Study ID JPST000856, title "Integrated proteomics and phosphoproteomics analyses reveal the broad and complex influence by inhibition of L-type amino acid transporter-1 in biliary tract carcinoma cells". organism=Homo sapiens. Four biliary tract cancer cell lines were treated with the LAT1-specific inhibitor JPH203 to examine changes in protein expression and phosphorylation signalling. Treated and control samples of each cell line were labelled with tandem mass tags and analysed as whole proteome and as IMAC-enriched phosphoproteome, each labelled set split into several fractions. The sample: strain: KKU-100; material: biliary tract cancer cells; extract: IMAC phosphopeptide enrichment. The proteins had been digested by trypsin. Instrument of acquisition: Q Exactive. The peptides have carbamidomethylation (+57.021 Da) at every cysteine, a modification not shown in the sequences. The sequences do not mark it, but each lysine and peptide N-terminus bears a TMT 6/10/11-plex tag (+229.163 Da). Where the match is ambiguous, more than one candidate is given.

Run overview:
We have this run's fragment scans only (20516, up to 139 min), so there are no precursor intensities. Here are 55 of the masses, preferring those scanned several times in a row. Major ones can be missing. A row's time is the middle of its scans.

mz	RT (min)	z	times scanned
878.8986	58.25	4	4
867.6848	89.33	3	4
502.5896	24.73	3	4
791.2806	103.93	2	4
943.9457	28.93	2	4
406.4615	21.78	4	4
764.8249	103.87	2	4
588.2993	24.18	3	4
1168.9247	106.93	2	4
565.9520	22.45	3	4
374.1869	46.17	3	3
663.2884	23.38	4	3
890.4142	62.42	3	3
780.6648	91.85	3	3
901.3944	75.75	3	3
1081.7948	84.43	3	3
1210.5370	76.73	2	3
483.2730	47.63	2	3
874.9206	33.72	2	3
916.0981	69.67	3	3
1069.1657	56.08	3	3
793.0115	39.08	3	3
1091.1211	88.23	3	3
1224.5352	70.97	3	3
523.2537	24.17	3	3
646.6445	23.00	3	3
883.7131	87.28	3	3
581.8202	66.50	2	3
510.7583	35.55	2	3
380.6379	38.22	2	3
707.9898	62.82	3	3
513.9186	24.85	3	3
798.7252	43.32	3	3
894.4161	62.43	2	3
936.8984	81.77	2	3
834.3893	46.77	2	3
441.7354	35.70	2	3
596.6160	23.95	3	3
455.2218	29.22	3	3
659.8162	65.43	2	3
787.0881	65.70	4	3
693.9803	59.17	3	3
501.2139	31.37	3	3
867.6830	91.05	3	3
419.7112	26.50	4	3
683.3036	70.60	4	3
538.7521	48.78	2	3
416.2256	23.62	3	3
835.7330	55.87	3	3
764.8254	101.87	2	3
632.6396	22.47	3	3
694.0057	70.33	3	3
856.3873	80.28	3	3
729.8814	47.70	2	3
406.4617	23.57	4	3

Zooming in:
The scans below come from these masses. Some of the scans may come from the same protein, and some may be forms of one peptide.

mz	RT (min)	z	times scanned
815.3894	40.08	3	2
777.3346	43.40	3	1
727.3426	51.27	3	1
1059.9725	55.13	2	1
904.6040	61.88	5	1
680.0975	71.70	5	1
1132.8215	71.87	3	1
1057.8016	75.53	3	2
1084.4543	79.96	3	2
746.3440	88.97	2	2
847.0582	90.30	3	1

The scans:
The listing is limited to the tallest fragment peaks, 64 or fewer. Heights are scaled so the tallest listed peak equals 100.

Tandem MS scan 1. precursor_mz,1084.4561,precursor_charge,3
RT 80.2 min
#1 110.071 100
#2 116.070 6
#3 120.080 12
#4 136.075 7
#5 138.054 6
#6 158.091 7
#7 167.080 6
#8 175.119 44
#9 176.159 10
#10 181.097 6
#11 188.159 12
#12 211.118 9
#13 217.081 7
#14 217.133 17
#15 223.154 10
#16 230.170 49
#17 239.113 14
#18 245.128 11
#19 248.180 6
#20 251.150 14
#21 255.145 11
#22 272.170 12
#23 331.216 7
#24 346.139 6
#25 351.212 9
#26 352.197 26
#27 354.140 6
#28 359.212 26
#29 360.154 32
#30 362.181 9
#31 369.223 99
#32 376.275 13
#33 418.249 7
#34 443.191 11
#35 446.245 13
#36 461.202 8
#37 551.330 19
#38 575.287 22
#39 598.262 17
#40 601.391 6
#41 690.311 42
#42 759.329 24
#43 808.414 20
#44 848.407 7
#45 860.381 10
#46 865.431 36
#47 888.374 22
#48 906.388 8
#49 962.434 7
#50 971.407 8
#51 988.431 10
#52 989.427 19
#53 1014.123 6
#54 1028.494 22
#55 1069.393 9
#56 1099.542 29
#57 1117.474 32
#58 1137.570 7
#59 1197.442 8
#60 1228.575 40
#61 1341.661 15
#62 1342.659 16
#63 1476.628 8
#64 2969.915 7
Peptide matches:
* ESEDS(+79.97)ETQPFDTHLEAYGPCLS(+79.97)PPR (almost certain)
Source protein: Mediator of DNA damage checkpoint protein 1 (MDC1, Q14676)
Fragment matches:
ion	m/z
immonium H	110.071
immonium F	120.080
immonium Y	136.075
y1-NH3	158.091
y1	175.119
TH-CO internal	211.118
SE internal	217.081
PF-CO internal	217.133
HL-CO internal	223.154
cleaved tag	230.170
TH internal	239.113
PF internal	245.128
HL internal	251.150
y2-NH3	255.145
y2	272.170
a1	331.216
y3-H2O	351.212
y3-NH3	352.197
DTH internal	354.140
b1	359.212
PFD internal	360.154
y3	369.223
a2	418.249
b2	446.245
PFDT internal	461.202
y5-H3PO4	551.330
b3	575.287
PFDTH internal	598.262
b4	690.311
b5-H3PO4	759.329
y7-H3PO4	808.414
y8-H3PO4	865.431
b6-H3PO4	888.374
y7	906.388
b7-H3PO4	989.427
y9-H3PO4	1028.494
b7-H2O	1069.393
y10-H3PO4	1099.542
b8-H3PO4	1117.474
b8-H2O	1197.442
y11-H3PO4	1228.575
y12-H3PO4	1341.661
y12-H3PO4 iso1	1342.659
b11-H3PO4	1476.628

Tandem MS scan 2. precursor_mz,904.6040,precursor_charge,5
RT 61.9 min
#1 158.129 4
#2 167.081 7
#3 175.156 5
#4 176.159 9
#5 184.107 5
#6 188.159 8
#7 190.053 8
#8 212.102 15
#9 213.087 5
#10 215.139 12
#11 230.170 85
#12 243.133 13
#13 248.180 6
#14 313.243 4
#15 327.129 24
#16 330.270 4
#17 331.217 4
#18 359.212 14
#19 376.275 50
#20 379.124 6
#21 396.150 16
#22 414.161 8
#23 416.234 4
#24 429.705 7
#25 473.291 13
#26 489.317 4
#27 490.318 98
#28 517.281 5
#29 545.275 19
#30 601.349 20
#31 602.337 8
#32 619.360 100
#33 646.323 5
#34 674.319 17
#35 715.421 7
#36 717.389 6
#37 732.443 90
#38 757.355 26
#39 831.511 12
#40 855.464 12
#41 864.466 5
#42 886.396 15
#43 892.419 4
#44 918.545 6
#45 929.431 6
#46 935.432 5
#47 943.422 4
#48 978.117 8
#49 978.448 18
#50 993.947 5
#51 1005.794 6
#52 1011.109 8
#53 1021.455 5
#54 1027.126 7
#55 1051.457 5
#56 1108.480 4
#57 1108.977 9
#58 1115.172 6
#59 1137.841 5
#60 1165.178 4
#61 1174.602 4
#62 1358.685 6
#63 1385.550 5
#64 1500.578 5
Peptide matches:
* EGEET(+79.97)EGS(+79.97)EEDDKENDKTEEM(+15.99)PNDSVLENK (about even)
* EGEET(+79.97)EGSEEDDKENDKT(+79.97)EEM(+15.99)PNDSVLENK (less likely)
* EGEETEGS(+79.97)EEDDKENDKT(+79.97)EEM(+15.99)PNDSVLENK (less likely)
Same sequence; the site is what is uncertain.
Source protein: Nuclear autoantigenic sperm protein (NASP, P49321)
Fragment matches for the leading candidate:
ion	m/z
PN-CO internal	184.107
PN internal	212.102
LE-CO internal	215.139
cleaved tag	230.170
LE internal	243.133
PND internal	327.129
a1	331.217
b1	359.212
y1	376.275
PNDS internal	414.161
b2	416.234
y2-NH3	473.291
y2	490.318
b3	545.275
y3-H2O	601.349
y3-NH3	602.337
y3	619.360
a4	646.323
b4	674.319
y4-NH3	715.421
y4	732.443
b5-H3PO4	757.355
y5	831.511
b6-H3PO4	886.396
y6	918.545
b7-H3PO4	943.422

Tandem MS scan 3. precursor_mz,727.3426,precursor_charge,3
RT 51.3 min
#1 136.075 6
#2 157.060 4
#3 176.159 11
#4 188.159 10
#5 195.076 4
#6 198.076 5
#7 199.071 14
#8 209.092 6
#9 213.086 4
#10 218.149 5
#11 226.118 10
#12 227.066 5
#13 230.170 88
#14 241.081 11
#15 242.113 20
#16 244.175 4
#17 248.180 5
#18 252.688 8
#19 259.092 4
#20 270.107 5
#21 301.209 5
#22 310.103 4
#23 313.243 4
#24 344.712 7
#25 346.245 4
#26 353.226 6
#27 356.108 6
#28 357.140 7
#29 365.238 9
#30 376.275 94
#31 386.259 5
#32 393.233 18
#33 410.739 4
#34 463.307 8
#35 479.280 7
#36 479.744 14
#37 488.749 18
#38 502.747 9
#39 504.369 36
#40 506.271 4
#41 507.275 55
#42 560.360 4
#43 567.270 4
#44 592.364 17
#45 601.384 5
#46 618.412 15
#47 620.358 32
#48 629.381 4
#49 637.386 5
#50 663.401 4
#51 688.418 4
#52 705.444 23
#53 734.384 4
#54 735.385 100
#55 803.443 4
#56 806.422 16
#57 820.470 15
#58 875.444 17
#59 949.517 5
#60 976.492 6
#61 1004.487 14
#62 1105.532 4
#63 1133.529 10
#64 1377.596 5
Peptide matches: unidentified

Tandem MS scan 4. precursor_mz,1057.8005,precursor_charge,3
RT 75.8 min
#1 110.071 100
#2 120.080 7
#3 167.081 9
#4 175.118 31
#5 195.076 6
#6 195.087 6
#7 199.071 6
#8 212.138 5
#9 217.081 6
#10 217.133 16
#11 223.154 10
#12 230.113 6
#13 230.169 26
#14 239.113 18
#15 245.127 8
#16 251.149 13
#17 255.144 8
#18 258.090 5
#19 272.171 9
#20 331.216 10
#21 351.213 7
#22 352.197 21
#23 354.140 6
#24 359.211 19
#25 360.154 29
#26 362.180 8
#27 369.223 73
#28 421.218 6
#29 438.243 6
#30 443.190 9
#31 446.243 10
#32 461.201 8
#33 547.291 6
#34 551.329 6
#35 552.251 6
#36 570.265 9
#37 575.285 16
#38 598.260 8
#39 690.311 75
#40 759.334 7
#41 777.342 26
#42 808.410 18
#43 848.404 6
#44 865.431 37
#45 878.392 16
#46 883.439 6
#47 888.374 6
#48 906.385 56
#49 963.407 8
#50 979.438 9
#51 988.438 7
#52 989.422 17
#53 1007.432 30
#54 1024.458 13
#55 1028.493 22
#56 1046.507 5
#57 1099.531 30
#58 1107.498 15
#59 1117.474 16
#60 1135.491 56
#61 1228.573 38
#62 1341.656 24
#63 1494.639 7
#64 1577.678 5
Against scan 1, the neutral mass is about 79.97 Da lighter. Shared peaks include that scan's b1, b2, b3, b4, y1, y2 and y3.
Peptide matches:
* ESEDSETQPFDTHLEAYGPCLS(+79.97)PPR (almost certain)
Source protein: Mediator of DNA damage checkpoint protein 1 (MDC1, Q14676)
Fragment matches:
ion	m/z
immonium H	110.071
immonium F	120.080
y1	175.118
SE-H2O internal	199.071
SE internal	217.081
PF-CO internal	217.133
HL-CO internal	223.154
TQ internal	230.113
cleaved tag	230.169
TH internal	239.113
PF internal	245.127
HL internal	251.149
y2-NH3	255.144
PC internal	258.090
y2	272.171
a1	331.216
y3-H2O	351.213
y3-NH3	352.197
DTH internal	354.140
b1	359.211
PFD internal	360.154
y3	369.223
y4-H3PO4	438.243
b2	446.243
PFDT internal	461.201
a3	547.291
y5-H3PO4	551.329
b3	575.285
PFDTH internal	598.260
b4	690.311
b5-H2O	759.334
b5	777.342
y7-H3PO4	808.410
y8-H3PO4	865.431
a6	878.392
b6-H2O	888.374
b6	906.385
y8	963.407
a7	979.438
b7-H2O	989.422
b7	1007.432
y9-H3PO4	1028.493
y10-H3PO4	1099.531
a8	1107.498
b8-H2O	1117.474
b8	1135.491
y11-H3PO4	1228.573
y12-H3PO4	1341.656
b11	1494.639
b12-H2O	1577.678

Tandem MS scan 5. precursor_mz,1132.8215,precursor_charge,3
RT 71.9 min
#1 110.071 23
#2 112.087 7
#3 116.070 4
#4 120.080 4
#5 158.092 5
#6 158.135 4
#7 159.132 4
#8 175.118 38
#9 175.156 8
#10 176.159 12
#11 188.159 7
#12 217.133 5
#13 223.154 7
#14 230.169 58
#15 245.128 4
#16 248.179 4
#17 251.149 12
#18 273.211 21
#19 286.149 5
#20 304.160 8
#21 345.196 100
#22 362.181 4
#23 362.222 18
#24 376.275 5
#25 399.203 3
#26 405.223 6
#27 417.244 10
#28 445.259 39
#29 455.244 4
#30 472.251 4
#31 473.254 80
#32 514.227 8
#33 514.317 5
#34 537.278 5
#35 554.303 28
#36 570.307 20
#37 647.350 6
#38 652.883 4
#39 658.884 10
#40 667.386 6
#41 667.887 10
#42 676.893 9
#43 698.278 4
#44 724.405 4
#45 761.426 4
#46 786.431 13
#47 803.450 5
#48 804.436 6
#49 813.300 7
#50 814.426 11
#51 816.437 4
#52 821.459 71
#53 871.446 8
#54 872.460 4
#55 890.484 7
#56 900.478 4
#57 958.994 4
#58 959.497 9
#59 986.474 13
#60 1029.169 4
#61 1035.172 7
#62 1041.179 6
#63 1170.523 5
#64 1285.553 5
Peptide matches:
* DQPPFGDS(+79.97)DDS(+79.97)VEADKSS(+79.97)PGIHLER (highly likely)
Source protein: Mediator of DNA damage checkpoint protein 1 (MDC1, Q14676)
Fragment matches:
ion	m/z
immonium H	110.071
immonium R-NH3	112.087
immonium F	120.080
y1-NH3	158.092
y1	175.118
PF-CO internal	217.133
IH-CO internal	223.154
cleaved tag	230.169
PF internal	245.128
IH internal	251.149
y2-H2O	286.149
y2	304.160
b1	345.196
PPFG internal	399.203
PGIH internal	405.223
y3	417.244
a2	445.259
b2-H2O	455.244
b2	473.254
PPFGD internal	514.227
y4-NH3	537.278
y4	554.303
b3	570.307
PGIHLE internal	647.350
y5	667.386
y10-H3PO4^2+	667.887
y6	724.405
a5	786.431
y7-H2O	803.450
y7-NH3	804.436
b5	814.426
y7	821.459
b6	871.446
y8-H3PO4	890.484
b7	986.474
b9-H3PO4	1170.523
b10-H3PO4	1285.553

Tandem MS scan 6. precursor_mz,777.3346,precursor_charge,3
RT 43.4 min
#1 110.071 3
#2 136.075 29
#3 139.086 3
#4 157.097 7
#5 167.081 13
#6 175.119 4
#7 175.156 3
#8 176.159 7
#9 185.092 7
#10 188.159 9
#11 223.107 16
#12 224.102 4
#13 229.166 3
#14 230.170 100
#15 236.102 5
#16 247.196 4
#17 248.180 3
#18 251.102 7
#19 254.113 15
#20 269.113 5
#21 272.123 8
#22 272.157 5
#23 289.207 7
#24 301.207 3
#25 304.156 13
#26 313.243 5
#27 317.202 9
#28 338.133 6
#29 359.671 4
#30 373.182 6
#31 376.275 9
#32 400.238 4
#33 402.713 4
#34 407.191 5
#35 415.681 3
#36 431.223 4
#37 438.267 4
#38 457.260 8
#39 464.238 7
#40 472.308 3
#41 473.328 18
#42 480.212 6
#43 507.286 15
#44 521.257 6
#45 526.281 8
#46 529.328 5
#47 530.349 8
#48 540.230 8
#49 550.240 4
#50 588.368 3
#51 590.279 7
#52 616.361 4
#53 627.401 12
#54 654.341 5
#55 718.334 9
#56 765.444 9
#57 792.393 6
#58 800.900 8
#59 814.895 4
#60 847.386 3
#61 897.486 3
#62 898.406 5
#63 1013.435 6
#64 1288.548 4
Peptide matches:
* SM(+15.99)GS(+79.97)QEDDSGNKPSSYS (highly likely)
Source protein: COP9 signalosome complex subunit 3 (COPS3, Q9UNS2)
Fragment matches:
ion	m/z
immonium Y	136.075
cleaved tag	230.170
y2-H2O	251.102
y2	269.113
a1	289.207
b1	317.202
y3-H2O	338.133
b2-CH4SO	400.238
b3-CH4SO	457.260
b2	464.238
b3	521.257
y5	540.230
b4-H3PO4	590.279
b5-H3PO4	718.334
b6-H3PO4	847.386
y6	897.486

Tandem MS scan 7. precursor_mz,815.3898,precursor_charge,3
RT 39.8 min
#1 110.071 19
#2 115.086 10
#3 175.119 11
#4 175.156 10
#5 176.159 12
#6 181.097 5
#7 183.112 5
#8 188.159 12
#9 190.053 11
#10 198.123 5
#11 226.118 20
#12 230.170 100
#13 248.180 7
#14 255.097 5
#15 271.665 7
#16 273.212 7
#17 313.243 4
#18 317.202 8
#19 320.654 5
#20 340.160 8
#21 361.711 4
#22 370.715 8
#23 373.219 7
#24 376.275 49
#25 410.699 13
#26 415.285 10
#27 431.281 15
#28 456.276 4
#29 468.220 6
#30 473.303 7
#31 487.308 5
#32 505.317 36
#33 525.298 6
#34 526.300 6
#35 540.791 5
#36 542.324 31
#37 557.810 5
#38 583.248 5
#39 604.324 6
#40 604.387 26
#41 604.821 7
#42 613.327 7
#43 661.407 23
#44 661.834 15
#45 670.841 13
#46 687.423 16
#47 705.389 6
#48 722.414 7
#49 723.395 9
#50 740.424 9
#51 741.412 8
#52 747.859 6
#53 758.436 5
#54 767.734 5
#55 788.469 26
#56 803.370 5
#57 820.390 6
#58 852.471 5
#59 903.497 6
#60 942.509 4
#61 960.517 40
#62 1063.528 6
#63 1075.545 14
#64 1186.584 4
Peptide matches:
* SRS(+79.97)PTPQNQDGDTM(+15.99)VEK (almost certain)
Source protein: Protein Aster-B (GRAMD1B, Q3KR37)
Fragment matches:
ion	m/z
cleaved tag	230.170
b3-H3PO4^2+	271.665
b1	317.202
b3^2+	320.654
PQN internal	340.160
b5-H3PO4^2+	370.715
y1	376.275
b5-H2O^2+	410.699
b2-NH3	456.276
PQNQ internal	468.220
b2	473.303
y2-H2O	487.308
y2	505.317
b3-H3PO4	542.324
PQNQD internal	583.248
b9-H3PO4^2+	604.324
y3	604.387
b9-H3PO4^2+ iso1	604.821
b10-H3PO4^2+	661.834
y4-CH4SO	687.423
b5-H3PO4	740.424
b12-H3PO4^2+	747.859
y5-CH4SO	788.469
b5-H2O	820.390
y5	852.471
y6-CH4SO	903.497
y7-CH4SO	960.517
y8-CH4SO	1075.545

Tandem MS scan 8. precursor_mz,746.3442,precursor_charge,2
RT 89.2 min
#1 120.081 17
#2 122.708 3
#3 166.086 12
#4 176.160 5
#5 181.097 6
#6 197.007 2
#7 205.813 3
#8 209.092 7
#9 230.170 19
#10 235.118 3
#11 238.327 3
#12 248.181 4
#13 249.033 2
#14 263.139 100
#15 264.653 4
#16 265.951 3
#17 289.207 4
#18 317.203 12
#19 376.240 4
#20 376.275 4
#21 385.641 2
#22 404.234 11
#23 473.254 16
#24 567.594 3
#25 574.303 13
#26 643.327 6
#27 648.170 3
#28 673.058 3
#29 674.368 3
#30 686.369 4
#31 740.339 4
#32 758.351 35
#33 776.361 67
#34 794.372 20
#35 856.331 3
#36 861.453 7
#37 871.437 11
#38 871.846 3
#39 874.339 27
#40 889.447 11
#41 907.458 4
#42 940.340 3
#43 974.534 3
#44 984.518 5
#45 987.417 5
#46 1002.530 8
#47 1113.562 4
Peptide matches:
* SSS(+79.97)TSDILEPF (highly likely)
* SSST(+79.97)SDILEPF (less likely)
Same sequence; the site is what is uncertain.
Source protein: Ral GTPase-activating protein subunit alpha-1 (RALGAPA1, Q6GYQ0)
Fragment matches for the leading candidate:
ion	m/z
immonium F	120.081
y1	166.086
cleaved tag	230.170
y2	263.139
a1	289.207
b1	317.203
a2	376.240
b2	404.234
b3-H3PO4	473.254
b4-H3PO4	574.303
b6-H3PO4	776.361
b6-H2O	856.331
b6	874.339
b7-H3PO4	889.447
b7	987.417
b8-H3PO4	1002.530

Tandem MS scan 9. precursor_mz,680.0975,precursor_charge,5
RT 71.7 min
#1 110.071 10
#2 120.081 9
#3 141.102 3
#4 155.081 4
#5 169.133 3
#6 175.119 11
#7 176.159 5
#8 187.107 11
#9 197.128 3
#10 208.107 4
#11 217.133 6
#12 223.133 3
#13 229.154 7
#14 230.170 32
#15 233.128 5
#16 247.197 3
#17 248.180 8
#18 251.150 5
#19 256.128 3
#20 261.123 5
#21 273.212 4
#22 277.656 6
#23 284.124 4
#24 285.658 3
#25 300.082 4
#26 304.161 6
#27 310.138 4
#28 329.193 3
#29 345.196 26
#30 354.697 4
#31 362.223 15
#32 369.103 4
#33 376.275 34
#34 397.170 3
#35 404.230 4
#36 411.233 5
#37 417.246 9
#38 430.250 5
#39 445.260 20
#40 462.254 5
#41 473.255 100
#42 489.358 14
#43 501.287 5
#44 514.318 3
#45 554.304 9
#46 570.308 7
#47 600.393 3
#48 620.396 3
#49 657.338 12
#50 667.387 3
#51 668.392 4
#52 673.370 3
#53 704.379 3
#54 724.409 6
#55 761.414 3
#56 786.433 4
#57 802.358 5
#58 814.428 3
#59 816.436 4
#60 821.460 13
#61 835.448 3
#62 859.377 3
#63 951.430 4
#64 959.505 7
Peptide matches:
* DQPPFGDS(+79.97)DDS(+79.97)VEADKSS(+79.97)PGIHLER (less likely)
* DQPPFGDS(+79.97)DDSVEADKS(+79.97)S(+79.97)PGIHLER (less likely)
* DQPPFGDSDDS(+79.97)VEADKS(+79.97)S(+79.97)PGIHLER (less likely)
* DQPPFGDS(+79.97)DDS(+79.97)VEADKS(+79.97)SPGIHLER (less likely)
Same sequence; the site is what is uncertain.
Source protein: Mediator of DNA damage checkpoint protein 1 (MDC1, Q14676)
Fragment matches for the leading candidate:
ion	m/z
immonium H	110.071
immonium F	120.081
PG internal	155.081
y1	175.119
y5^3+	223.133
cleaved tag	230.170
IH internal	251.150
y4^2+	277.656
y2	304.161
b1	345.196
y7^2+	411.233
y3	417.246
a2	445.260
b2	473.255
y4	554.304
b3	570.308
y5	667.387
EADK internal	673.370
y6	724.409
a5	786.433
b5	814.428
y7	821.460

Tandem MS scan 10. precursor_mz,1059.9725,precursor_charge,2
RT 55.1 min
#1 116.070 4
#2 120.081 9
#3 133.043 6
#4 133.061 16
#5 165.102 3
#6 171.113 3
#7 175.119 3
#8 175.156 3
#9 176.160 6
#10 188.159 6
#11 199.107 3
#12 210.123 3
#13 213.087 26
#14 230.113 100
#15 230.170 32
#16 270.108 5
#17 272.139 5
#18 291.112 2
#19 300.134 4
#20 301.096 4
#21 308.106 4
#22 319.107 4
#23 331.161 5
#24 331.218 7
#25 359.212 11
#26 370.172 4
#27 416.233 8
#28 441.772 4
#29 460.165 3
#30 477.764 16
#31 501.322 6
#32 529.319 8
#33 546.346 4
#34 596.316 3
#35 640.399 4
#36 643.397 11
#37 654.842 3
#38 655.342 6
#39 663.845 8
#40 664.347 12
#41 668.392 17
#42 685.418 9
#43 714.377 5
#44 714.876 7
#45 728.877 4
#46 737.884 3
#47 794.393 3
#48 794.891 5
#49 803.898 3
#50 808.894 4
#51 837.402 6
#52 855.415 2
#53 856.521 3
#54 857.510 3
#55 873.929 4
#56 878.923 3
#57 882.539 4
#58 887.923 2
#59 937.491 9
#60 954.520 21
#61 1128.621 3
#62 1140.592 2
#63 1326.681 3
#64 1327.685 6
Peptide matches:
* EGLRPGDTTS(+79.97)TFCGTPN (less likely)
* EGLRPGDTTST(+79.97)FCGTPN (less likely)
* EGLRPGDTT(+79.97)STFCGTPN (less likely)
* EGLRPGDT(+79.97)TSTFCGTPN (less likely)
Same sequence; the site is what is uncertain.
Source protein: Protein kinase C iota type (PRKCI, P41743)
Fragment matches for the leading candidate:
ion	m/z
immonium F	120.081
immonium C(cam)	133.043
y1	133.061
GL internal	171.113
TP internal	199.107
y2-NH3	213.087
y2	230.113
cleaved tag	230.170
PGD internal	270.108
CGT-H2O internal	301.096
FC internal	308.106
CGT internal	319.107
y3	331.161
a1	331.218
b1	359.212
y4-H2O	370.172
b2	416.233
a3	501.322
b3	529.319
b11-H3PO4^2+	663.845
b11-H3PO4^2+ iso1	664.347
b4-NH3	668.392
b4	685.418
b7-NH3	937.491
b7	954.520
b11-H3PO4	1326.681

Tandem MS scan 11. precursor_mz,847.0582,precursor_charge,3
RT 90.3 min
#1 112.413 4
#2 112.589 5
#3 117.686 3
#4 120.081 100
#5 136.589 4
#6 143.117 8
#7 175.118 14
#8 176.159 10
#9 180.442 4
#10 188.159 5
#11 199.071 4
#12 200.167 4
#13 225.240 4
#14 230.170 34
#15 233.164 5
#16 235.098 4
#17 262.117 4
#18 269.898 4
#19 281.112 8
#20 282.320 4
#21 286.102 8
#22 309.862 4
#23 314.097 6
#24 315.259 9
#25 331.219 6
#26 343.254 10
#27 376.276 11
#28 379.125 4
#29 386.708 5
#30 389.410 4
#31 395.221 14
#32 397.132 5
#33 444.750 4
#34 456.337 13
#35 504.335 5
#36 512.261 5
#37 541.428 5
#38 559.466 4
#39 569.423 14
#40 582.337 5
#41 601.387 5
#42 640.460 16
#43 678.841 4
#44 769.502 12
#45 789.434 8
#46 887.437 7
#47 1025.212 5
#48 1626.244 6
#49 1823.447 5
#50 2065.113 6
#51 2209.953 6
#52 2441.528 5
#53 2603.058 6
Peptide matches:
* LLLAEDS(+79.97)EEEVDFLS(+79.97)ERR (highly likely)
Source protein: Mediator of DNA damage checkpoint protein 1 (MDC1, Q14676)
Fragment matches:
ion	m/z
immonium F	120.081
y1	175.118
cleaved tag	230.170
a1	315.259
y2	331.219
b1	343.254
y6-H3PO4^2+	395.221
b2	456.337
a3	541.428
b3	569.423
b4	640.460
b5	769.502
y6-H3PO4	789.434

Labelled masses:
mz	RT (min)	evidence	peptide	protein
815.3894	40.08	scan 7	SRS(+79.97)PTPQNQDGDTM(+15.99)VEK	GRAMD1B
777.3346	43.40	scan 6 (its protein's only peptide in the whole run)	SM(+15.99)GS(+79.97)QEDDSGNKPSSYS	COPS3 (rests on one peptide)
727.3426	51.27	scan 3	unknown	-
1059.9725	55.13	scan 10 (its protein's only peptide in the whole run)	EGLRPGDTTS(+79.97)TFCGTPN (site uncertain)	PRKCI (rests on one peptide)
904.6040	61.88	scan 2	EGEET(+79.97)EGS(+79.97)EEDDKENDKTEEM(+15.99)PNDSVLENK (site uncertain)	NASP
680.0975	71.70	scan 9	DQPPFGDS(+79.97)DDS(+79.97)VEADKSS(+79.97)PGIHLER (site uncertain)	MDC1
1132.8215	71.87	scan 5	DQPPFGDS(+79.97)DDS(+79.97)VEADKSS(+79.97)PGIHLER	MDC1
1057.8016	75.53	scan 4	ESEDSETQPFDTHLEAYGPCLS(+79.97)PPR	MDC1
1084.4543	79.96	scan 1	ESEDS(+79.97)ETQPFDTHLEAYGPCLS(+79.97)PPR	MDC1
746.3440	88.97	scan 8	SSS(+79.97)TSDILEPF (site uncertain)	RALGAPA1
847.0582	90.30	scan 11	LLLAEDS(+79.97)EEEVDFLS(+79.97)ERR	MDC1

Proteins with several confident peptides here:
- Scans 1, 4, 5, 9 and 11: 3 peptides of Mediator of DNA damage checkpoint protein 1 (MDC1, Q14676). These scans cover residues 162-179, 488-512 and 759-783 of its 2089 residues.